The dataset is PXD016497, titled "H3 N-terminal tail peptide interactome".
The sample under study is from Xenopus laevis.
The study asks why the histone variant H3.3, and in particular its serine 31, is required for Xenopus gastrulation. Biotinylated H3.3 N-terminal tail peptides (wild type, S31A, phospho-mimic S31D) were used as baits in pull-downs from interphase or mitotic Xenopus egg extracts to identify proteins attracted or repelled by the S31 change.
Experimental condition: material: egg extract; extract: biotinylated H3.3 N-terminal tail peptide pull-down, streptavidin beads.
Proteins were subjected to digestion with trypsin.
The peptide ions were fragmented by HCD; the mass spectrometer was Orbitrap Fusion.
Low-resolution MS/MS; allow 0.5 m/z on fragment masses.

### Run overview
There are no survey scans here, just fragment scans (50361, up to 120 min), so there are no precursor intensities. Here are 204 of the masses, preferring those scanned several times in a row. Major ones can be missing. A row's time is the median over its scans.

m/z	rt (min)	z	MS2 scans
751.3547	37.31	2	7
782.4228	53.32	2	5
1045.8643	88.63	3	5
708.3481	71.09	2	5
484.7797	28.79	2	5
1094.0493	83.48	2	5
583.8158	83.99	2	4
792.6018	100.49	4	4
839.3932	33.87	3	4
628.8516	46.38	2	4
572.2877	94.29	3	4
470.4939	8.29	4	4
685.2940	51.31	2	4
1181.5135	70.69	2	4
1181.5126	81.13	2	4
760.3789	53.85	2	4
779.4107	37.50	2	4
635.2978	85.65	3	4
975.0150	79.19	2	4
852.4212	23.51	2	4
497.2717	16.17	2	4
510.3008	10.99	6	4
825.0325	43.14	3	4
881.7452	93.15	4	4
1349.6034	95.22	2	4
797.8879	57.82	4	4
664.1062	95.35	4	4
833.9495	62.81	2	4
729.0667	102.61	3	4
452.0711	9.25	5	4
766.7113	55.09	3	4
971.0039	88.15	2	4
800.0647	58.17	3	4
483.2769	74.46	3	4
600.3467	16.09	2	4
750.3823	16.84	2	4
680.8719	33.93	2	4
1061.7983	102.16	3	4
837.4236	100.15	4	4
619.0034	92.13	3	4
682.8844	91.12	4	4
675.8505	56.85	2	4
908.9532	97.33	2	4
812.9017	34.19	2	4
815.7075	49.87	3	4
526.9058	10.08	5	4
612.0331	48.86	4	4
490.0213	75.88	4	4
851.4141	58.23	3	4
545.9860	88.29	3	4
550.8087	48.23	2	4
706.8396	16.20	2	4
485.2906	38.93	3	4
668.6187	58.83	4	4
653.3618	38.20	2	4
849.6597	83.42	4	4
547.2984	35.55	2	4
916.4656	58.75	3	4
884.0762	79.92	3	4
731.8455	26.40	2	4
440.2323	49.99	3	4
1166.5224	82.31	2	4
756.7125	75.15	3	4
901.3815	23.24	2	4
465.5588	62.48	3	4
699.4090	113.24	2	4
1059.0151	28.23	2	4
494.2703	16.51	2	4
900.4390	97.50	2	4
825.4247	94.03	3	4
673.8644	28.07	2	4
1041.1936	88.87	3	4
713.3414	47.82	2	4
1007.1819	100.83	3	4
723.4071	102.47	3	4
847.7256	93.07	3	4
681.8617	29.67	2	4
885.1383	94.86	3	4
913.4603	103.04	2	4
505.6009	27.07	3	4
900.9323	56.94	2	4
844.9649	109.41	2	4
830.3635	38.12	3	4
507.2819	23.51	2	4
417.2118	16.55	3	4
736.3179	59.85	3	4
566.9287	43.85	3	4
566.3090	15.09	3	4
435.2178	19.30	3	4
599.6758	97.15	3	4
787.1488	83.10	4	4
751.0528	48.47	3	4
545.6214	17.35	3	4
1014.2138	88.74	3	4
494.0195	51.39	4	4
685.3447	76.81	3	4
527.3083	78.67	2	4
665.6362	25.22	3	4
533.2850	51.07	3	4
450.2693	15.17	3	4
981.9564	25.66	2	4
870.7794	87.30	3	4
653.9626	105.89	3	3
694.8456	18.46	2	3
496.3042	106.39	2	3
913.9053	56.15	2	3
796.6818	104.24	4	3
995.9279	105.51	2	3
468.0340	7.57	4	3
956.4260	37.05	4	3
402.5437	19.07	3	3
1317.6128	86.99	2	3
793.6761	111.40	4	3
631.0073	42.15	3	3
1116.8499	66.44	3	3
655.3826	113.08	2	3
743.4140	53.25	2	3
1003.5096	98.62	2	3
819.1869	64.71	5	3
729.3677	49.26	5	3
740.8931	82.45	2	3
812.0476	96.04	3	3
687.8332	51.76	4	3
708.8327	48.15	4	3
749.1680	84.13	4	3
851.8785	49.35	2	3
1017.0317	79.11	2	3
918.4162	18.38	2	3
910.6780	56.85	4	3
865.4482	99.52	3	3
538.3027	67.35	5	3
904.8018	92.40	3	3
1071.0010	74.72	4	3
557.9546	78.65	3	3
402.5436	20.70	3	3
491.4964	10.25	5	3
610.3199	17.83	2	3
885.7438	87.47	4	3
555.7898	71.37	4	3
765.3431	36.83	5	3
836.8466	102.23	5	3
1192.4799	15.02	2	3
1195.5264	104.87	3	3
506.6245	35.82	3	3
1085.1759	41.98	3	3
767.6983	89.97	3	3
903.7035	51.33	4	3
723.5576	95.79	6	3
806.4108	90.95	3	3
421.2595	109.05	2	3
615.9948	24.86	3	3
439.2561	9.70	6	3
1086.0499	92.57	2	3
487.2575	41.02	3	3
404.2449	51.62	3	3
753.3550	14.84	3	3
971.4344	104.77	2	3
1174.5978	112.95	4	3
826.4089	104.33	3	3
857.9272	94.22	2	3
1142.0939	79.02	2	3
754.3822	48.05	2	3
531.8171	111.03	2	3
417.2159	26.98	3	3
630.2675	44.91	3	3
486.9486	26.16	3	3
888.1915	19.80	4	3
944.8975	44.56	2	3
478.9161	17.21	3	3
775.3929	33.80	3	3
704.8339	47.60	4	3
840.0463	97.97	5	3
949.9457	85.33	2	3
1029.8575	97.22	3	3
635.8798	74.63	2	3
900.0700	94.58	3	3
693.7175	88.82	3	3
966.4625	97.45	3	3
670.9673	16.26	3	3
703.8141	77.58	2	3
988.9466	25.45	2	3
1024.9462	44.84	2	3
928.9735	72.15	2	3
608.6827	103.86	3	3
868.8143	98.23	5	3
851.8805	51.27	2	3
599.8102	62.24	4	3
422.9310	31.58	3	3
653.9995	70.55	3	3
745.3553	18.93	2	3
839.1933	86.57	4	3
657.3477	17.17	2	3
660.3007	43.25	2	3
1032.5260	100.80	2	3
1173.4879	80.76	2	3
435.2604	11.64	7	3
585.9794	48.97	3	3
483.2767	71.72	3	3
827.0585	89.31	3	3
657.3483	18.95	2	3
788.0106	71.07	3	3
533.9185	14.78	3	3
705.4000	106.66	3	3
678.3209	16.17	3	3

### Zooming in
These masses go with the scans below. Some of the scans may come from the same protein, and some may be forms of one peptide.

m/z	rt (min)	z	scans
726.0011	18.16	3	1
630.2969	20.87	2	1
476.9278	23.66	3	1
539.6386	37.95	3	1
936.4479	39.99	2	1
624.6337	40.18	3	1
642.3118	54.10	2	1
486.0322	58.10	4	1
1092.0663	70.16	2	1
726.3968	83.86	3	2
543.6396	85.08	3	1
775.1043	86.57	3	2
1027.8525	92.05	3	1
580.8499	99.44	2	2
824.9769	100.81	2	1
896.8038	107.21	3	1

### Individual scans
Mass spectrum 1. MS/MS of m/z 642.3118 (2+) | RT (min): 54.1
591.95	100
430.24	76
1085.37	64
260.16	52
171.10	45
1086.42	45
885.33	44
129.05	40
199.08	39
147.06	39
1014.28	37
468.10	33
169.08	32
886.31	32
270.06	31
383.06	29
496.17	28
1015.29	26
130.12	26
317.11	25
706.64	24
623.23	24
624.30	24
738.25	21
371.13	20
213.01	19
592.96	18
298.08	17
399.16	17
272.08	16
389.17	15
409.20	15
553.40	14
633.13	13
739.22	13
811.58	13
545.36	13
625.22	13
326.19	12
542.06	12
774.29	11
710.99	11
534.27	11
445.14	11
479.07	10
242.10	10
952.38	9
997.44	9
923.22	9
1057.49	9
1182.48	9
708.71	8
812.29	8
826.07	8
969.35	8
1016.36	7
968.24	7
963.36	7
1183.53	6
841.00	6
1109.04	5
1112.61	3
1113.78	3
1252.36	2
Proposed peptide: TPAEFDAYELK, probability 99%
Peak annotations:
591.95	100 y10++
430.24	76 unassigned
1085.37	64 y9
260.16	52 y2
171.10	45 a2
1086.42	45 y9 isotope
885.33	44 y7
129.05	40 y1-H2O
199.08	39 b2
147.06	39 y1
1014.28	37 y8
468.10	33 unassigned
169.08	32 unassigned
886.31	32 y7 isotope
270.06	31 b3
383.06	29 unassigned
496.17	28 unassigned
1015.29	26 y8 isotope
130.12	26 unassigned
317.11	25 unassigned
706.64	24 unassigned
623.23	24 y5
624.30	24 unassigned
738.25	21 y6
371.13	20 a4 or y3-H2O
213.01	19 unassigned
592.96	18 unassigned
298.08	17 unassigned
399.16	17 b4
272.08	16 unassigned
389.17	15 y3
409.20	15 unassigned
553.40	14 unassigned
633.13	13 p-H2O++
739.22	13 y6 isotope
811.58	13 unassigned
545.36	13 unassigned
625.22	13 unassigned
326.19	12 unassigned
542.06	12 unassigned
774.29	11 unassigned
710.99	11 unassigned
534.27	11 y4-H2O or y9-H2O++
445.14	11 unassigned
479.07	10 unassigned
242.10	10 a3 or y2-H2O
952.38	9 unassigned
997.44	9 y8-NH3
923.22	9 unassigned
1057.49	9 unassigned
1182.48	9 y10
708.71	8 unassigned
812.29	8 unassigned
826.07	8 unassigned
969.35	8 unassigned
1016.36	7 unassigned
968.24	7 unassigned
963.36	7 unassigned
1183.53	6 y10 isotope
841.00	6 unassigned
1109.04	5 unassigned
1112.61	3 unassigned
1113.78	3 unassigned
1252.36	2 unassigned

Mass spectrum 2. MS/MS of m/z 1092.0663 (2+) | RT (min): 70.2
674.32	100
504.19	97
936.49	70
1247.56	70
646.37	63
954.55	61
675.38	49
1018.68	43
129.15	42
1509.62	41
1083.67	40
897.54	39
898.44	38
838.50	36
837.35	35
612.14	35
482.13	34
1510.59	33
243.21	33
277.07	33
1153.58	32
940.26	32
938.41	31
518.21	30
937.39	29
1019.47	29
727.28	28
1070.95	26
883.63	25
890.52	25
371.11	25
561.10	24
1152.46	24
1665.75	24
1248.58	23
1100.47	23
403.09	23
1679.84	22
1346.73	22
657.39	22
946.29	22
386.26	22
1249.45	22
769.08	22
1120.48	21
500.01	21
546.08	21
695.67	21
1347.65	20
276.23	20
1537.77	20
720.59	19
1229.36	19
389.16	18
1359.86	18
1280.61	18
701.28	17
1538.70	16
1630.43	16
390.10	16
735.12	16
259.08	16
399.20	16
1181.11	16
Proposed peptide: KFLDGIYVSEKGTVQQLEE, probability 99%
Peak annotations:
674.32	100 b6
504.19	97 b4
936.49	70 b8
1247.56	70 y11
646.37	63 y5 or a6
954.55	61 y17++
675.38	49 b6 isotope
1018.68	43 b18++
129.15	42 unassigned
1509.62	41 y13
1083.67	40 unassigned
897.54	39 b16++
898.44	38 unassigned
838.50	36 unassigned
837.35	35 b7
612.14	35 unassigned
482.13	34 unassigned
1510.59	33 y13 isotope
243.21	33 unassigned
277.07	33 y2
1153.58	32 unassigned
940.26	32 unassigned
938.41	31 unassigned
518.21	30 y4
937.39	29 b8 isotope
1019.47	29 unassigned
727.28	28 y6-H2O
1070.95	26 unassigned
883.63	25 unassigned
890.52	25 unassigned
371.11	25 b3-H2O
561.10	24 unassigned
1152.46	24 b10
1665.75	24 b15
1248.58	23 y11 isotope
1100.47	23 unassigned
403.09	23 unassigned
1679.84	22 y15
1346.73	22 y12
657.39	22 b6-NH3
946.29	22 unassigned
386.26	22 unassigned
1249.45	22 unassigned
769.08	22 unassigned
1120.48	21 unassigned
500.01	21 unassigned
546.08	21 unassigned
695.67	21 unassigned
1347.65	20 y12 isotope
276.23	20 b2
1537.77	20 b14
720.59	19 unassigned
1229.36	19 unassigned
389.16	18 b3
1359.86	18 unassigned
1280.61	18 b11
701.28	17 unassigned
1538.70	16 b14 isotope
1630.43	16 unassigned
390.10	16 y3
735.12	16 unassigned
259.08	16 b2-NH3 or y2-H2O
399.20	16 unassigned
1181.11	16 unassigned

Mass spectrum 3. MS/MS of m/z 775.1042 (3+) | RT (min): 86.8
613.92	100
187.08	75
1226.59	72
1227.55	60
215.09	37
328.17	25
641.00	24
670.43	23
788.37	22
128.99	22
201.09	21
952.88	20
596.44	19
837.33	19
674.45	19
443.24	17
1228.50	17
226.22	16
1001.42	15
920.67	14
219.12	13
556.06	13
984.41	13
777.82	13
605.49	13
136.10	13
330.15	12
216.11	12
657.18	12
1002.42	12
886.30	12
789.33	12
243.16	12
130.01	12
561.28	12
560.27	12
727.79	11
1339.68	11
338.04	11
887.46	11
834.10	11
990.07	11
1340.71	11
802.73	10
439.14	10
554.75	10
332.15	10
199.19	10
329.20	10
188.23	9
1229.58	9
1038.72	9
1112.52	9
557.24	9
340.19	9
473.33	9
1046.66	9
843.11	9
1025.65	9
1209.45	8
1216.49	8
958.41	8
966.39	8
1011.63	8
Proposed peptide: TILSNQIVDIPQNVDISLKGR, probability 99%
Peak annotations:
613.92	100 y11++
187.08	75 a2
1226.59	72 y11
1227.55	60 y11 isotope
215.09	37 b2
328.17	25 b3
641.00	24 unassigned
670.43	23 y12++
788.37	22 y7
128.99	22 unassigned
201.09	21 unassigned
952.88	20 unassigned
596.44	19 unassigned
837.33	19 unassigned
674.45	19 unassigned
443.24	17 unassigned
1228.50	17 unassigned
226.22	16 unassigned
1001.42	15 y9
920.67	14 unassigned
219.12	13 unassigned
556.06	13 unassigned
984.41	13 b9
777.82	13 y14++
605.49	13 unassigned
136.10	13 unassigned
330.15	12 unassigned
216.11	12 unassigned
657.18	12 b6
1002.42	12 y9 isotope
886.30	12 unassigned
789.33	12 y7 isotope
243.16	12 unassigned
130.01	12 unassigned
561.28	12 unassigned
560.27	12 y5
727.79	11 y13++
1339.68	11 y12
338.04	11 unassigned
887.46	11 y8
834.10	11 y15++
990.07	11 unassigned
1340.71	11 y12 isotope
802.73	10 unassigned
439.14	10 unassigned
554.75	10 unassigned
332.15	10 unassigned
199.19	10 unassigned
329.20	10 unassigned
188.23	9 unassigned
1229.58	9 unassigned
1038.72	9 unassigned
1112.52	9 y10-NH3
557.24	9 unassigned
340.19	9 unassigned
473.33	9 y4
1046.66	9 b19++
843.11	9 unassigned
1025.65	9 unassigned
1209.45	8 unassigned
1216.49	8 unassigned
958.41	8 unassigned
966.39	8 b9-H2O
1011.63	8 unassigned

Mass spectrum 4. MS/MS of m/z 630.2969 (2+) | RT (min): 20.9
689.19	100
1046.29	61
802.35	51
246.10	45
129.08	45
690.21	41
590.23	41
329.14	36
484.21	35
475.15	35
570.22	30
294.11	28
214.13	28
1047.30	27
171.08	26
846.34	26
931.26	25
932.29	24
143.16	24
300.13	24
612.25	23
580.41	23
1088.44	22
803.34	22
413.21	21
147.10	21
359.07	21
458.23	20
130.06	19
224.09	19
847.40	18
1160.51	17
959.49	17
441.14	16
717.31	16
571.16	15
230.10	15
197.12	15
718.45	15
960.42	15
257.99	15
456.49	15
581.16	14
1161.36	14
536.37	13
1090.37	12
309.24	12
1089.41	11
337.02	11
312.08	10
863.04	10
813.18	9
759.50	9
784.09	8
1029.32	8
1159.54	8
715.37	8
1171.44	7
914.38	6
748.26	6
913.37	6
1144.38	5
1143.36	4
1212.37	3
Proposed peptide: VNDEIVDNDAR, probability 99%
Peak annotations:
689.19	100 y6
1046.29	61 y9
802.35	51 y7
246.10	45 y2
129.08	45 unassigned
690.21	41 y6 isotope
590.23	41 y5
329.14	36 b3
484.21	35 unassigned
475.15	35 y4
570.22	30 unassigned
294.11	28 unassigned
214.13	28 b2
1047.30	27 y9 isotope
171.08	26 unassigned
846.34	26 unassigned
931.26	25 y8
932.29	24 unassigned
143.16	24 unassigned
300.13	24 unassigned
612.25	23 unassigned
580.41	23 unassigned
1088.44	22 unassigned
803.34	22 y7 isotope
413.21	21 unassigned
147.10	21 unassigned
359.07	21 unassigned
458.23	20 b4
130.06	19 unassigned
224.09	19 unassigned
847.40	18 unassigned
1160.51	17 y10
959.49	17 unassigned
441.14	16 b4-NH3
717.31	16 unassigned
571.16	15 unassigned
230.10	15 unassigned
197.12	15 b2-NH3
718.45	15 unassigned
960.42	15 unassigned
257.99	15 unassigned
456.49	15 unassigned
581.16	14 unassigned
1161.36	14 y10 isotope
536.37	13 unassigned
1090.37	12 unassigned
309.24	12 unassigned
1089.41	11 unassigned
337.02	11 unassigned
312.08	10 b3-NH3
863.04	10 unassigned
813.18	9 unassigned
759.50	9 unassigned
784.09	8 unassigned
1029.32	8 unassigned
1159.54	8 unassigned
715.37	8 unassigned
1171.44	7 unassigned
914.38	6 y8-NH3
748.26	6 unassigned
913.37	6 y8-H2O
1144.38	5 unassigned
1143.36	4 y10-NH3
1212.37	3 unassigned

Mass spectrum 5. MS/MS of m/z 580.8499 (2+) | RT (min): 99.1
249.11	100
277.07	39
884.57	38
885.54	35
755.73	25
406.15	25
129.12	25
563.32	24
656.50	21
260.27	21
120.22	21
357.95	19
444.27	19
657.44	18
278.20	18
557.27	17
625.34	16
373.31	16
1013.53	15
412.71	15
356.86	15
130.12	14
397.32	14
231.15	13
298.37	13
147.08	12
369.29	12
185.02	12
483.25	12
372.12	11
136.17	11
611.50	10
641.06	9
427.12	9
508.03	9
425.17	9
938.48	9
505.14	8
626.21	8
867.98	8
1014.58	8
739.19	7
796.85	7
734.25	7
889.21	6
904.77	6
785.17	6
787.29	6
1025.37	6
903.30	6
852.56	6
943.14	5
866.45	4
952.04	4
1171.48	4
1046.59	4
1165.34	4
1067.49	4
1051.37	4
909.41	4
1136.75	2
Proposed peptide: FEEVVLALLK, probability 99%
Peak annotations:
249.11	100 a2
277.07	39 b2
884.57	38 y8
885.54	35 unassigned
755.73	25 unassigned
406.15	25 b3
129.12	25 y1-H2O
563.32	24 unassigned
656.50	21 y6
260.27	21 y2
120.22	21 unassigned
357.95	19 unassigned
444.27	19 y4
657.44	18 unassigned
278.20	18 unassigned
557.27	17 y5
625.34	16 unassigned
373.31	16 y3
1013.53	15 y9
412.71	15 unassigned
356.86	15 unassigned
130.12	14 unassigned
397.32	14 unassigned
231.15	13 unassigned
298.37	13 unassigned
147.08	12 y1
369.29	12 unassigned
185.02	12 unassigned
483.25	12 unassigned
372.12	11 unassigned
136.17	11 unassigned
611.50	10 unassigned
641.06	9 unassigned
427.12	9 unassigned
508.03	9 unassigned
425.17	9 unassigned
938.48	9 unassigned
505.14	8 b4
626.21	8 unassigned
867.98	8 unassigned
1014.58	8 b9
739.19	7 unassigned
796.85	7 unassigned
734.25	7 unassigned
889.21	6 unassigned
904.77	6 unassigned
785.17	6 unassigned
787.29	6 unassigned
1025.37	6 unassigned
903.30	6 unassigned
852.56	6 unassigned
943.14	5 unassigned
866.45	4 y8-H2O
952.04	4 unassigned
1171.48	4 unassigned
1046.59	4 unassigned
1165.34	4 unassigned
1067.49	4 unassigned
1051.37	4 unassigned
909.41	4 unassigned
1136.75	2 unassigned

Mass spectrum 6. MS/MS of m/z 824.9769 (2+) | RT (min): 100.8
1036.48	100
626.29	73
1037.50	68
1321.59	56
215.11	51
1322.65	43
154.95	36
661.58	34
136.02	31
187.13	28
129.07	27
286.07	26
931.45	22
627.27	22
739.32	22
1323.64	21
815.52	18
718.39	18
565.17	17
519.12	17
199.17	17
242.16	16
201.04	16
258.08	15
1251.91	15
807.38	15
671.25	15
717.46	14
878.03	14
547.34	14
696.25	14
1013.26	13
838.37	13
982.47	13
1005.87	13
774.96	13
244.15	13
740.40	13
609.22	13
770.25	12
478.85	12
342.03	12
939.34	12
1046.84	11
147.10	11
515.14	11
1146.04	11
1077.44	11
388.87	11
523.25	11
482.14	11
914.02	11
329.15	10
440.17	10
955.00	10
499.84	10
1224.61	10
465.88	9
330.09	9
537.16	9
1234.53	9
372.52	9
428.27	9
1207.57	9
Proposed peptide: TIIPGMPTVIPPGLSR, probability 99%
Peak annotations:
1036.48	100 y10
626.29	73 y6
1037.50	68 y10 isotope
1321.59	56 y13
215.11	51 b2
1322.65	43 y13 isotope
154.95	36 unassigned
661.58	34 y13++
136.02	31 unassigned
187.13	28 a2
129.07	27 unassigned
286.07	26 unassigned
931.45	22 unassigned
627.27	22 y6 isotope
739.32	22 y7
1323.64	21 unassigned
815.52	18 unassigned
718.39	18 unassigned
565.17	17 unassigned
519.12	17 unassigned
199.17	17 unassigned
242.16	16 unassigned
201.04	16 unassigned
258.08	15 unassigned
1251.91	15 unassigned
807.38	15 unassigned
671.25	15 unassigned
717.46	14 unassigned
878.03	14 unassigned
547.34	14 unassigned
696.25	14 unassigned
1013.26	13 unassigned
838.37	13 y8
982.47	13 unassigned
1005.87	13 unassigned
774.96	13 unassigned
244.15	13 unassigned
740.40	13 y7 isotope
609.22	13 y6-NH3
770.25	12 unassigned
478.85	12 unassigned
342.03	12 unassigned
939.34	12 y9
1046.84	11 unassigned
147.10	11 unassigned
515.14	11 unassigned
1146.04	11 unassigned
1077.44	11 unassigned
388.87	11 unassigned
523.25	11 unassigned
482.14	11 b5
914.02	11 unassigned
329.15	10 unassigned
440.17	10 unassigned
955.00	10 unassigned
499.84	10 unassigned
1224.61	10 y12
465.88	9 unassigned
330.09	9 unassigned
537.16	9 unassigned
1234.53	9 unassigned
372.52	9 unassigned
428.27	9 unassigned
1207.57	9 y12-NH3

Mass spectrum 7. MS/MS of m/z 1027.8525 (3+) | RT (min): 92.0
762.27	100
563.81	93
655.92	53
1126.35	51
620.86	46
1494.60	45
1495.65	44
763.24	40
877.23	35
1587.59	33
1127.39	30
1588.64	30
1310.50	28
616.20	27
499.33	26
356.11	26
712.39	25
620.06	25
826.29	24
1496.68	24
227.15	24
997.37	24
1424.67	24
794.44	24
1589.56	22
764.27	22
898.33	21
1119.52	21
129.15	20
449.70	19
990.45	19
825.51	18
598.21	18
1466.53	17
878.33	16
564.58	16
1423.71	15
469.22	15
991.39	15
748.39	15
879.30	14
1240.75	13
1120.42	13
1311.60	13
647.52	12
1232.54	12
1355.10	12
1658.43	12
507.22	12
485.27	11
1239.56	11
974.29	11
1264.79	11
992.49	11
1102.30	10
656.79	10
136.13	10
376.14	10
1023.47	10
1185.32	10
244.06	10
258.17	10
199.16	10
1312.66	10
Proposed peptide: RGTATEPQGVEIALAPEELELDPSAMTQK, probability 99%
Peak annotations:
762.27	100 y7
563.81	93 b11++
655.92	53 b13++
1126.35	51 b11
620.86	46 unassigned
1494.60	45 b15
1495.65	44 b15 isotope
763.24	40 y7 isotope
877.23	35 y8
1587.59	33 y14
1127.39	30 b11 isotope
1588.64	30 y14 isotope
1310.50	28 b13
616.20	27 b6
499.33	26 b10++
356.11	26 unassigned
712.39	25 b14++
620.06	25 unassigned
826.29	24 unassigned
1496.68	24 unassigned
227.15	24 unassigned
997.37	24 b10
1424.67	24 unassigned
794.44	24 y14++
1589.56	22 unassigned
764.27	22 unassigned
898.33	21 b9
1119.52	21 y10
129.15	20 unassigned
449.70	19 b9++
990.45	19 y9
825.51	18 unassigned
598.21	18 b6-H2O
1466.53	17 unassigned
878.33	16 y8 isotope
564.58	16 unassigned
1423.71	15 b14
469.22	15 unassigned
991.39	15 y9 isotope
748.39	15 b15++
879.30	14 unassigned
1240.75	13 unassigned
1120.42	13 y10 isotope
1311.60	13 b13 isotope
647.52	12 unassigned
1232.54	12 y11
1355.10	12 unassigned
1658.43	12 unassigned
507.22	12 y4
485.27	11 unassigned
1239.56	11 b12
974.29	11 unassigned
1264.79	11 unassigned
992.49	11 unassigned
1102.30	10 unassigned
656.79	10 unassigned
136.13	10 unassigned
376.14	10 y3
1023.47	10 unassigned
1185.32	10 y22++
244.06	10 b5++
258.17	10 unassigned
199.16	10 unassigned
1312.66	10 unassigned

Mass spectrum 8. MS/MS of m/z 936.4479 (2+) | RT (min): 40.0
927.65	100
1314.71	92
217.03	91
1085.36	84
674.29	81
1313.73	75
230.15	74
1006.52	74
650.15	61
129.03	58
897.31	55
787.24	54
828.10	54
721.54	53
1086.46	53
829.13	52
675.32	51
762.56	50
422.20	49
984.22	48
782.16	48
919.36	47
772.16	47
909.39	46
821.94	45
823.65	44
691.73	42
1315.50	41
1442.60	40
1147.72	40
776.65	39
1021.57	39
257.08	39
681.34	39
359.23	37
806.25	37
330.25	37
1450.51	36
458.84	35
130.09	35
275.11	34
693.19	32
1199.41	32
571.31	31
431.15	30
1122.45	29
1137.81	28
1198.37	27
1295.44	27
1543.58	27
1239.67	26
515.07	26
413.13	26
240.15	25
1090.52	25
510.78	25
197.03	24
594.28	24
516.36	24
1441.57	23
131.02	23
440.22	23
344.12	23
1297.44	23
Proposed peptide: SELTKDLTSDTSGDFQK, probability 99%
Peak annotations:
927.65	100 p-H2O++
1314.71	92 unassigned
217.03	91 b2
1085.36	84 y10
674.29	81 b6
1313.73	75 unassigned
230.15	74 unassigned
1006.52	74 unassigned
650.15	61 unassigned
129.03	58 y1-H2O
897.31	55 y8
787.24	54 b7
828.10	54 unassigned
721.54	53 y13++
1086.46	53 y10 isotope
829.13	52 unassigned
675.32	51 unassigned
762.56	50 unassigned
422.20	49 y3
984.22	48 y9
782.16	48 y7
919.36	47 unassigned
772.16	47 unassigned
909.39	46 unassigned
821.94	45 unassigned
823.65	44 unassigned
691.73	42 unassigned
1315.50	41 unassigned
1442.60	40 unassigned
1147.72	40 unassigned
776.65	39 unassigned
1021.57	39 unassigned
257.08	39 y2-H2O
681.34	39 y6
359.23	37 unassigned
806.25	37 unassigned
330.25	37 unassigned
1450.51	36 b14
458.84	35 unassigned
130.09	35 unassigned
275.11	34 y2
693.19	32 unassigned
1199.41	32 unassigned
571.31	31 unassigned
431.15	30 b4
1122.45	29 unassigned
1137.81	28 unassigned
1198.37	27 y11
1295.44	27 y12-H2O
1543.58	27 unassigned
1239.67	26 unassigned
515.07	26 unassigned
413.13	26 b4-H2O
240.15	25 unassigned
1090.52	25 b10
510.78	25 unassigned
197.03	24 unassigned
594.28	24 y5
516.36	24 unassigned
1441.57	23 y13
131.02	23 unassigned
440.22	23 y8-H2O++
344.12	23 unassigned
1297.44	23 unassigned

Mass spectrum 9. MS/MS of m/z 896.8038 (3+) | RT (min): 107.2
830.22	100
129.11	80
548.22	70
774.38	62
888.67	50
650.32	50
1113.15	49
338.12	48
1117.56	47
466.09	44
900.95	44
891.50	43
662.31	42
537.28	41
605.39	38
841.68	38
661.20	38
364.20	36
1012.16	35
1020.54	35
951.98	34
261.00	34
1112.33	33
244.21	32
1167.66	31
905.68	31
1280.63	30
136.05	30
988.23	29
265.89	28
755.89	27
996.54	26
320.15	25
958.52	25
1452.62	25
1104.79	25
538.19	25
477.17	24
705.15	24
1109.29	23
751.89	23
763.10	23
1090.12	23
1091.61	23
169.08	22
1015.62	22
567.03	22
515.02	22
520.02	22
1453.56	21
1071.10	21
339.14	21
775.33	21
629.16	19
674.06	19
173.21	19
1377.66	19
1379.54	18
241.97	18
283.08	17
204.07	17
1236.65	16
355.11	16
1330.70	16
Proposed peptide: SLHQAILDETKGDYETILIALCGGK, probability 99%
Peak annotations:
830.22	100 y23+++
129.11	80 y1-H2O
548.22	70 y6
774.38	62 y8
888.67	50 unassigned
650.32	50 b6
1113.15	49 unassigned
338.12	48 b3
1117.56	47 y11
466.09	44 b4
900.95	44 unassigned
891.50	43 unassigned
662.31	42 unassigned
537.28	41 b5
605.39	38 unassigned
841.68	38 y16++
661.20	38 y7
364.20	36 y4
1012.16	35 unassigned
1020.54	35 unassigned
951.98	34 unassigned
261.00	34 y3
1112.33	33 y21++
244.21	32 unassigned
1167.66	31 unassigned
905.68	31 y17++
1280.63	30 y12
136.05	30 Imm-Y
988.23	29 unassigned
265.89	28 unassigned
755.89	27 unassigned
996.54	26 unassigned
320.15	25 b3-H2O
958.52	25 unassigned
1452.62	25 y14
1104.79	25 unassigned
538.19	25 unassigned
477.17	24 y5
705.15	24 b13++
1109.29	23 unassigned
751.89	23 unassigned
763.10	23 unassigned
1090.12	23 unassigned
1091.61	23 unassigned
169.08	22 unassigned
1015.62	22 unassigned
567.03	22 unassigned
515.02	22 unassigned
520.02	22 unassigned
1453.56	21 y14 isotope
1071.10	21 b19++
339.14	21 unassigned
775.33	21 y8 isotope
629.16	19 unassigned
674.06	19 unassigned
173.21	19 unassigned
1377.66	19 y13-H2O
1379.54	18 unassigned
241.97	18 unassigned
283.08	17 unassigned
204.07	17 y2
1236.65	16 b11
355.11	16 unassigned
1330.70	16 unassigned

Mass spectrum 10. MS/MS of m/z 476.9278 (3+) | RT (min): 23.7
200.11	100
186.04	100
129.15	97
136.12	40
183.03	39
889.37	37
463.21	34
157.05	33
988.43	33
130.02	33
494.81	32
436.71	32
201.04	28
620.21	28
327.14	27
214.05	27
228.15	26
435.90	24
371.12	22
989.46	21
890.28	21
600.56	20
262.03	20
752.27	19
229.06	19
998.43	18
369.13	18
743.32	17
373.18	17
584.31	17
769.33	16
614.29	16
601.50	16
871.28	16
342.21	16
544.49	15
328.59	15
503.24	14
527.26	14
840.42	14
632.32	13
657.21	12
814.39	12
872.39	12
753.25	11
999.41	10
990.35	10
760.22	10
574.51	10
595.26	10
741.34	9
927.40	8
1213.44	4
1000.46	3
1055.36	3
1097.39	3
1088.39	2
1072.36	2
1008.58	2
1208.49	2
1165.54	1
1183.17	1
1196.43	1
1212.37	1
Proposed peptide: NLNVVEQEKIDK, probability 99%
Peak annotations:
200.11	100 a2
186.04	100 unassigned
129.15	97 y1-H2O
136.12	40 unassigned
183.03	39 unassigned
889.37	37 y7
463.21	34 unassigned
157.05	33 unassigned
988.43	33 y8
130.02	33 unassigned
494.81	32 y8++
436.71	32 unassigned
201.04	28 unassigned
620.21	28 unassigned
327.14	27 unassigned
214.05	27 unassigned
228.15	26 b2
435.90	24 unassigned
371.12	22 unassigned
989.46	21 y8 isotope
890.28	21 y7 isotope
600.56	20 unassigned
262.03	20 y2
752.27	19 unassigned
229.06	19 unassigned
998.43	18 unassigned
369.13	18 unassigned
743.32	17 y6-NH3
373.18	17 unassigned
584.31	17 b10++
769.33	16 unassigned
614.29	16 y5-H2O
601.50	16 unassigned
871.28	16 unassigned
342.21	16 b3
544.49	15 y9++
328.59	15 unassigned
503.24	14 y4
527.26	14 unassigned
840.42	14 unassigned
632.32	13 y5
657.21	12 unassigned
814.39	12 unassigned
872.39	12 unassigned
753.25	11 unassigned
999.41	10 unassigned
990.35	10 unassigned
760.22	10 y6
574.51	10 unassigned
595.26	10 unassigned
741.34	9 unassigned
927.40	8 unassigned
1213.44	4 unassigned
1000.46	3 unassigned
1055.36	3 unassigned
1097.39	3 unassigned
1088.39	2 unassigned
1072.36	2 unassigned
1008.58	2 unassigned
1208.49	2 unassigned
1165.54	1 unassigned
1183.17	1 unassigned
1196.43	1 unassigned
1212.37	1 unassigned

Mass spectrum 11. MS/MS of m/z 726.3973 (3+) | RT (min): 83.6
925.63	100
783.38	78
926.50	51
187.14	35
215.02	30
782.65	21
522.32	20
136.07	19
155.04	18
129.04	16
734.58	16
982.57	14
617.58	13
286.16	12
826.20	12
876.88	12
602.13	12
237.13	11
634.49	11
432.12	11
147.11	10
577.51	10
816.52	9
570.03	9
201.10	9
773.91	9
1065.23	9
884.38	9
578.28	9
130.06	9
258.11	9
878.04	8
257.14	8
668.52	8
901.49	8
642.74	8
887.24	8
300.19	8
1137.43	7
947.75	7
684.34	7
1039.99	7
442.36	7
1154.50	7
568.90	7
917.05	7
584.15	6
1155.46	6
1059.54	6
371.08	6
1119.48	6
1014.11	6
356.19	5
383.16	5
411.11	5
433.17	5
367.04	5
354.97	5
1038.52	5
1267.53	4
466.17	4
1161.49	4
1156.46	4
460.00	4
Compared with scan 6, this peptide measures about 528.23 Da heavier. Recurring here: scan 6's b2. Shifted by that mass, divided by the ion's charge: scan 6's y6 to 1154.50 (y10 here), y7 to 1267.53 (y11 here), y13++ to 925.63 (y17++ here).
Proposed peptide: TIIPGMPTVIPPGLSRDQER, probability 99%
Peak annotations:
925.63	100 y17++
783.38	78 y14++
926.50	51 unassigned
187.14	35 a2
215.02	30 b2
782.65	21 unassigned
522.32	20 y14+++
136.07	19 unassigned
155.04	18 unassigned
129.04	16 unassigned
734.58	16 y13++
982.57	14 unassigned
617.58	13 y17+++
286.16	12 y2-H2O
826.20	12 unassigned
876.88	12 y16++
602.13	12 unassigned
237.13	11 unassigned
634.49	11 y11++
432.12	11 y3
147.11	10 unassigned
577.51	10 unassigned
816.52	9 unassigned
570.03	9 unassigned
201.10	9 unassigned
773.91	9 y14-H2O++
1065.23	9 unassigned
884.38	9 unassigned
578.28	9 unassigned
130.06	9 unassigned
258.11	9 unassigned
878.04	8 unassigned
257.14	8 unassigned
668.52	8 unassigned
901.49	8 unassigned
642.74	8 unassigned
887.24	8 unassigned
300.19	8 a3
1137.43	7 unassigned
947.75	7 unassigned
684.34	7 unassigned
1039.99	7 unassigned
442.36	7 unassigned
1154.50	7 y10
568.90	7 y10-H2O++
917.05	7 unassigned
584.15	6 unassigned
1155.46	6 unassigned
1059.54	6 unassigned
371.08	6 unassigned
1119.48	6 unassigned
1014.11	6 unassigned
356.19	5 unassigned
383.16	5 unassigned
411.11	5 unassigned
433.17	5 unassigned
367.04	5 unassigned
354.97	5 unassigned
1038.52	5 y19++
1267.53	4 y11
466.17	4 unassigned
1161.49	4 unassigned
1156.46	4 unassigned
460.00	4 unassigned

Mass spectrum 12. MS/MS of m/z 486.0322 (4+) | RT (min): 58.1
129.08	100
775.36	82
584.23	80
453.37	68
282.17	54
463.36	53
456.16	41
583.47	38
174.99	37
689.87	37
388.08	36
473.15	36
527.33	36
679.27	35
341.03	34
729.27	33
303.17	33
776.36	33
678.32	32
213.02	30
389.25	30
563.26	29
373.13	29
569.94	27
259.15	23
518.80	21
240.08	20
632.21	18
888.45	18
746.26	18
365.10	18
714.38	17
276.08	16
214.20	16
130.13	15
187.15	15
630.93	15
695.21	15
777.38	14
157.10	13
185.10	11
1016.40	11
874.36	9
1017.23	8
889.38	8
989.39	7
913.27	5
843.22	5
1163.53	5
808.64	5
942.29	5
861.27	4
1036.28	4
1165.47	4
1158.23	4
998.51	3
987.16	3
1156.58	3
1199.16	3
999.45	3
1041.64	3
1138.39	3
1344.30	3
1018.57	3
Proposed peptide: RGIEKPPFQLPDFIKR, probability 99%
Peak annotations:
129.08	100 a1
775.36	82 y6
584.23	80 b5
453.37	68 y11+++
282.17	54 y4++
463.36	53 b8++
456.16	41 b4
583.47	38 unassigned
174.99	37 y1
689.87	37 b12++
388.08	36 unassigned
473.15	36 unassigned
527.33	36 b9++
679.27	35 y11++
341.03	34 b6++
729.27	33 unassigned
303.17	33 y2
776.36	33 y6 isotope
678.32	32 y5
213.02	30 unassigned
389.25	30 unassigned
563.26	29 y4
373.13	29 unassigned
569.94	27 unassigned
259.15	23 unassigned
518.80	21 unassigned
240.08	20 unassigned
632.21	18 b11++
888.45	18 y7
746.26	18 unassigned
365.10	18 unassigned
714.38	17 unassigned
276.08	16 unassigned
214.20	16 unassigned
130.13	15 unassigned
187.15	15 unassigned
630.93	15 y10++
695.21	15 unassigned
777.38	14 unassigned
157.10	13 y1-H2O
185.10	11 unassigned
1016.40	11 y8
874.36	9 unassigned
1017.23	8 y8 isotope
889.38	8 y7 isotope
989.39	7 unassigned
913.27	5 unassigned
843.22	5 unassigned
1163.53	5 y9
808.64	5 unassigned
942.29	5 unassigned
861.27	4 unassigned
1036.28	4 unassigned
1165.47	4 unassigned
1158.23	4 unassigned
998.51	3 y8-H2O
987.16	3 unassigned
1156.58	3 unassigned
1199.16	3 unassigned
999.45	3 unassigned
1041.64	3 unassigned
1138.39	3 unassigned
1344.30	3 unassigned
1018.57	3 unassigned

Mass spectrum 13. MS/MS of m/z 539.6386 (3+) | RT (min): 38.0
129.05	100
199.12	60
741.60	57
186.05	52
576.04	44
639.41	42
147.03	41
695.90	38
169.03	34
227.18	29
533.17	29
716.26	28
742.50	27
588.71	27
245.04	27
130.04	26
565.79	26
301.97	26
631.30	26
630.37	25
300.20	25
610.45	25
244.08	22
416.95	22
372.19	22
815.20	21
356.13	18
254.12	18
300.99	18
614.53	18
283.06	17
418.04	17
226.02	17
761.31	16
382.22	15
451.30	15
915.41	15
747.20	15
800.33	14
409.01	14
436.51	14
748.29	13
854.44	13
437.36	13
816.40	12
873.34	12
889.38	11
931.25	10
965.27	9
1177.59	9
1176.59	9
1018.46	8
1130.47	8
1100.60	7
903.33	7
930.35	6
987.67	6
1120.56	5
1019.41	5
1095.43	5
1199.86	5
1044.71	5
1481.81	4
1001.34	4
Proposed peptide: LLLTGTEQFNQKPK, probability 70%; or LLITGTEQFNQKPK, probability 30%
The sequence fits with Ile and with Leu.
Peak annotations under the best match:
129.05	100 y1-H2O
199.12	60 a2
741.60	57 unassigned
186.05	52 unassigned
576.04	44 unassigned
639.41	42 y11++
147.03	41 y1
695.90	38 y12++
169.03	34 unassigned
227.18	29 b2
533.17	29 unassigned
716.26	28 unassigned
742.50	27 unassigned
588.71	27 y10++
245.04	27 unassigned
130.04	26 unassigned
565.79	26 unassigned
301.97	26 unassigned
631.30	26 unassigned
630.37	25 y11-H2O++
300.20	25 b6++
610.45	25 unassigned
244.08	22 y2
416.95	22 unassigned
372.19	22 y3
815.20	21 unassigned
356.13	18 unassigned
254.12	18 unassigned
300.99	18 unassigned
614.53	18 b11-H2O++ or y5
283.06	17 unassigned
418.04	17 unassigned
226.02	17 y2-H2O
761.31	16 y6
382.22	15 unassigned
451.30	15 unassigned
915.41	15 unassigned
747.20	15 unassigned
800.33	14 unassigned
409.01	14 unassigned
436.51	14 unassigned
748.29	13 unassigned
854.44	13 unassigned
437.36	13 unassigned
816.40	12 unassigned
873.34	12 unassigned
889.38	11 y7
931.25	10 unassigned
965.27	9 unassigned
1177.59	9 unassigned
1176.59	9 y10
1018.46	8 y8
1130.47	8 unassigned
1100.60	7 b10-NH3
903.33	7 unassigned
930.35	6 unassigned
987.67	6 unassigned
1120.56	5 unassigned
1019.41	5 y8 isotope
1095.43	5 unassigned
1199.86	5 unassigned
1044.71	5 unassigned
1481.81	4 unassigned
1001.34	4 y8-NH3

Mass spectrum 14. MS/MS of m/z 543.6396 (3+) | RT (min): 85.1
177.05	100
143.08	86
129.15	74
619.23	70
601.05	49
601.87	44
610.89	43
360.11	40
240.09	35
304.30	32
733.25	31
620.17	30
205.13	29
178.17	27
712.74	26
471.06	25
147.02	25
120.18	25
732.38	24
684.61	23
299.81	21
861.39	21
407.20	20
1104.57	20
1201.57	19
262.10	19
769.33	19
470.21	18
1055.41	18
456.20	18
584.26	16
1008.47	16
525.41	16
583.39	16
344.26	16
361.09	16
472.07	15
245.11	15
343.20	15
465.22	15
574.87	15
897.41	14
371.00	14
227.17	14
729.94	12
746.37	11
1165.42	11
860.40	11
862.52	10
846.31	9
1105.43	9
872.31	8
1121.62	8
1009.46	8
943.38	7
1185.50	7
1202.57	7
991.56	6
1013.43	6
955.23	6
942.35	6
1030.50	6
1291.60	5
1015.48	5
Proposed peptide: GIEKPPFQLPDFIK, probability 99%
Peak annotations:
177.05	100 unassigned
143.08	86 a2
129.15	74 y1-H2O
619.23	70 y5
601.05	49 y10++
601.87	44 unassigned
610.89	43 unassigned
360.11	40 unassigned
240.09	35 unassigned
304.30	32 unassigned
733.25	31 unassigned
620.17	30 y5 isotope
205.13	29 unassigned
178.17	27 unassigned
712.74	26 unassigned
471.06	25 unassigned
147.02	25 y1
120.18	25 unassigned
732.38	24 y6
684.61	23 unassigned
299.81	21 unassigned
861.39	21 unassigned
407.20	20 y3
1104.57	20 y9
1201.57	19 y10
262.10	19 unassigned
769.33	19 b7
470.21	18 unassigned
1055.41	18 unassigned
456.20	18 unassigned
584.26	16 unassigned
1008.47	16 unassigned
525.41	16 unassigned
583.39	16 unassigned
344.26	16 unassigned
361.09	16 unassigned
472.07	15 unassigned
245.11	15 unassigned
343.20	15 unassigned
465.22	15 unassigned
574.87	15 unassigned
897.41	14 b8
371.00	14 unassigned
227.17	14 unassigned
729.94	12 y12++
746.37	11 unassigned
1165.42	11 unassigned
860.40	11 y7
862.52	10 unassigned
846.31	9 unassigned
1105.43	9 y9 isotope
872.31	8 unassigned
1121.62	8 unassigned
1009.46	8 unassigned
943.38	7 unassigned
1185.50	7 unassigned
1202.57	7 y10 isotope
991.56	6 unassigned
1013.43	6 unassigned
955.23	6 unassigned
942.35	6 unassigned
1030.50	6 unassigned
1291.60	5 unassigned
1015.48	5 unassigned

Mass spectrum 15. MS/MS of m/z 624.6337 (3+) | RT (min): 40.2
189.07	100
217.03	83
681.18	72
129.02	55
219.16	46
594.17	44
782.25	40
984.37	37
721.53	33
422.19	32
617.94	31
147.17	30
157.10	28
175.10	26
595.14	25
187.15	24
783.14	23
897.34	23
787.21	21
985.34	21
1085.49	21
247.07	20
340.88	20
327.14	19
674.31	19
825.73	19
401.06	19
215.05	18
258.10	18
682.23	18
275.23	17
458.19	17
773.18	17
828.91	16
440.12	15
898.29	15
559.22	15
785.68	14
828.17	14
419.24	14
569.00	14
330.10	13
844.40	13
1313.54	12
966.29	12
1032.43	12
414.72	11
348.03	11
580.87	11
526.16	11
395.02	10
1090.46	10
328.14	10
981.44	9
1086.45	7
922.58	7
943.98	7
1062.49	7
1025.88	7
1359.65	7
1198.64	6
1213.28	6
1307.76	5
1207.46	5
Same neutral mass as scan 8, in a different charge state and at about the same time. The peaks in common include that scan's y5, y6, y7, y8, y9, y10, y11 and y13++.
Proposed peptide: SELTKDLTSDTSGDFQK, probability 99%
Peak annotations:
189.07	100 a2
217.03	83 b2
681.18	72 y6
129.02	55 y1-H2O
219.16	46 unassigned
594.17	44 y5
782.25	40 y7
984.37	37 y9
721.53	33 y13++
422.19	32 y3
617.94	31 unassigned
147.17	30 y1
157.10	28 unassigned
175.10	26 unassigned
595.14	25 unassigned
187.15	24 unassigned
783.14	23 y7 isotope
897.34	23 y8
787.21	21 b7
985.34	21 y9 isotope
1085.49	21 y10
247.07	20 unassigned
340.88	20 unassigned
327.14	19 unassigned
674.31	19 b6
825.73	19 unassigned
401.06	19 unassigned
215.05	18 unassigned
258.10	18 y2-NH3
682.23	18 y6 isotope
275.23	17 y2
458.19	17 unassigned
773.18	17 unassigned
828.91	16 y15++
440.12	15 unassigned
898.29	15 y8 isotope
559.22	15 b5
785.68	14 unassigned
828.17	14 unassigned
419.24	14 unassigned
569.00	14 unassigned
330.10	13 b3
844.40	13 unassigned
1313.54	12 y12
966.29	12 unassigned
1032.43	12 unassigned
414.72	11 unassigned
348.03	11 unassigned
580.87	11 unassigned
526.16	11 unassigned
395.02	10 unassigned
1090.46	10 b10
328.14	10 unassigned
981.44	9 unassigned
1086.45	7 y10 isotope
922.58	7 unassigned
943.98	7 unassigned
1062.49	7 a10
1025.88	7 unassigned
1359.65	7 unassigned
1198.64	6 y11
1213.28	6 unassigned
1307.76	5 unassigned
1207.46	5 unassigned

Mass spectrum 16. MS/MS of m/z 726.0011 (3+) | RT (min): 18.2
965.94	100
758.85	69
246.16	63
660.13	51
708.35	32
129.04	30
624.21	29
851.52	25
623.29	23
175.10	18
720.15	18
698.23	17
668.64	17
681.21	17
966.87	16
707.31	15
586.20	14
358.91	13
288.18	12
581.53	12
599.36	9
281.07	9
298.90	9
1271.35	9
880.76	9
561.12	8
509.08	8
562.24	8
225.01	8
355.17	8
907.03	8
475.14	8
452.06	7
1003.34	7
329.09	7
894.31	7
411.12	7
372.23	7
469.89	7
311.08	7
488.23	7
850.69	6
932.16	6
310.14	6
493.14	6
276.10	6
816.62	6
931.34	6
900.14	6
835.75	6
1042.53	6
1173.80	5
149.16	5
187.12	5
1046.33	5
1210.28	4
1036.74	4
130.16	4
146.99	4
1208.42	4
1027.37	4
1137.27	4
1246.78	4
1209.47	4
Against scan 4, the neutral mass is about 916.40 Da heavier. The peaks in common include that scan's y2, y4, y8 and y9.
Proposed peptide: GDRSEDTRVNDEIVDNDAR, probability 99%
Peak annotations:
965.94	100 b17++
758.85	69 y13++
246.16	63 y2
660.13	51 b6
708.35	32 y12++
129.04	30 unassigned
624.21	29 unassigned
851.52	25 b15++
623.29	23 b11++
175.10	18 y1
720.15	18 p-H2O+++
698.23	17 unassigned
668.64	17 unassigned
681.21	17 unassigned
966.87	16 unassigned
707.31	15 y18+++
586.20	14 unassigned
358.91	13 unassigned
288.18	12 unassigned
581.53	12 unassigned
599.36	9 unassigned
281.07	9 unassigned
298.90	9 unassigned
1271.35	9 unassigned
880.76	9 y15++
561.12	8 unassigned
509.08	8 b9++
562.24	8 unassigned
225.01	8 unassigned
355.17	8 unassigned
907.03	8 unassigned
475.14	8 y4
452.06	7 unassigned
1003.34	7 unassigned
329.09	7 b3
894.31	7 unassigned
411.12	7 unassigned
372.23	7 unassigned
469.89	7 unassigned
311.08	7 b3-H2O
488.23	7 unassigned
850.69	6 unassigned
932.16	6 unassigned
310.14	6 unassigned
493.14	6 unassigned
276.10	6 unassigned
816.62	6 y14++
931.34	6 y8
900.14	6 unassigned
835.75	6 unassigned
1042.53	6 unassigned
1173.80	5 unassigned
149.16	5 unassigned
187.12	5 unassigned
1046.33	5 y9
1210.28	4 unassigned
1036.74	4 unassigned
130.16	4 unassigned
146.99	4 unassigned
1208.42	4 unassigned
1027.37	4 unassigned
1137.27	4 unassigned
1246.78	4 unassigned
1209.47	4 unassigned

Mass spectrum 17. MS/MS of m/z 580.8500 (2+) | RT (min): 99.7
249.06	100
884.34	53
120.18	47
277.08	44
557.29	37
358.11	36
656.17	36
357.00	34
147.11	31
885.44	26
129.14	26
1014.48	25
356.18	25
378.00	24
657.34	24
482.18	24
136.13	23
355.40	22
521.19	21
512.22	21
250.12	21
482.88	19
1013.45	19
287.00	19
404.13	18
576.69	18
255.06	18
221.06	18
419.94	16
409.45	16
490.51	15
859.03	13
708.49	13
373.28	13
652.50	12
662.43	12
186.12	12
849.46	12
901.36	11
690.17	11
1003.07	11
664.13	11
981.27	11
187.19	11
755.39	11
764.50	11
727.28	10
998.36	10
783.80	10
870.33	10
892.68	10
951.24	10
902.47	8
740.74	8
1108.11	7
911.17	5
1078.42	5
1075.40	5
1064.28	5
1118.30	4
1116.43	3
The same precursor as scan 5. Recurring here: that scan's b2, b9, y1, y3, y5, y6, y8 and y9.
Proposed peptide: FEEVVLALLK, probability 99%
Peak annotations:
249.06	100 a2
884.34	53 y8
120.18	47 unassigned
277.08	44 b2
557.29	37 y5
358.11	36 unassigned
656.17	36 y6
357.00	34 unassigned
147.11	31 y1
885.44	26 y8 isotope
129.14	26 y1-H2O
1014.48	25 b9
356.18	25 y3-NH3
378.00	24 a3
657.34	24 unassigned
482.18	24 unassigned
136.13	23 unassigned
355.40	22 unassigned
521.19	21 unassigned
512.22	21 unassigned
250.12	21 unassigned
482.88	19 unassigned
1013.45	19 y9
287.00	19 unassigned
404.13	18 unassigned
576.69	18 unassigned
255.06	18 unassigned
221.06	18 unassigned
419.94	16 unassigned
409.45	16 unassigned
490.51	15 unassigned
859.03	13 unassigned
708.49	13 unassigned
373.28	13 y3
652.50	12 unassigned
662.43	12 unassigned
186.12	12 unassigned
849.46	12 unassigned
901.36	11 b8
690.17	11 unassigned
1003.07	11 unassigned
664.13	11 unassigned
981.27	11 unassigned
187.19	11 unassigned
755.39	11 y7
764.50	11 unassigned
727.28	10 unassigned
998.36	10 unassigned
783.80	10 unassigned
870.33	10 unassigned
892.68	10 unassigned
951.24	10 unassigned
902.47	8 b8 isotope
740.74	8 unassigned
1108.11	7 unassigned
911.17	5 unassigned
1078.42	5 unassigned
1075.40	5 unassigned
1064.28	5 unassigned
1118.30	4 unassigned
1116.43	3 unassigned

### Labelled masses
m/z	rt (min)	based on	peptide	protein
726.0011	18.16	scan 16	GDRSEDTRVNDEIVDNDAR	Annexin (A0A974DTL0)
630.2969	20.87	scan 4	VNDEIVDNDAR	Annexin (A0A974DTL0)
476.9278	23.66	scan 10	NLNVVEQEKIDK	eno1
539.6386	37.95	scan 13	LLLTGTEQFNQKPK (I or L uncertain)	gbf1.L
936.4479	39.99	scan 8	SELTKDLTSDTSGDFQK	Annexin (A0A974DTL0)
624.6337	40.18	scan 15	SELTKDLTSDTSGDFQK	Annexin (A0A974DTL0)
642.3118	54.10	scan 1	TPAEFDAYELK	Annexin (A0A974DTL0)
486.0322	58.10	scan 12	RGIEKPPFQLPDFIKR	sf3b2.S
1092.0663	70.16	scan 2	KFLDGIYVSEKGTVQQLEE	Large ribosomal subunit protein uL6 (A0A974I0J7)
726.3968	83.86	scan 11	TIIPGMPTVIPPGLSRDQER	Branchpoint-bridging protein (A0A974CX82)
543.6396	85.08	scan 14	GIEKPPFQLPDFIK	sf3b2.S
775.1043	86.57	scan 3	TILSNQIVDIPQNVDISLKGR	a variant or close relative of Large ribosomal subunit protein uL6 (A0A974I0J7)
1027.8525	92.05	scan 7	RGTATEPQGVEIALAPEELELDPSAMTQK	sf3b2.S
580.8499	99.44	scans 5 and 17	FEEVVLALLK	Annexin (A0A974DTL0)
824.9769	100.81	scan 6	TIIPGMPTVIPPGLSR	Branchpoint-bridging protein (A0A974CX82)
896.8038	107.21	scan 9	SLHQAILDETKGDYETILIALCGGK	Annexin (A0A974DTL0)

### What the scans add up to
- Scans 1, 4, 5, 8, 9, 15, 16 and 17: 6 peptides of Annexin (XELAEV_18010117mg, A0A974DTL0). These scans cover residues 96-116, 154-170, 178-196 and 314-338 of its 338 residues.
- Scans 2 and 3: 2 peptides of Large ribosomal subunit protein uL6 (XELAEV_18008996mg, A0A974I0J7) or of its close relatives.
- Scans 6 and 11: 2 peptides of Branchpoint-bridging protein (XELAEV_18024162mg, A0A974CX82). These scans cover residues 100-119 of its 650 residues.
- Scans 7, 12 and 14: 3 peptides of Splicing factor 3B subunit 2 isoform X1 (sf3b2.S, A0A8J0V556). These scans cover residues 377-392 and 677-705 of its 757 residues.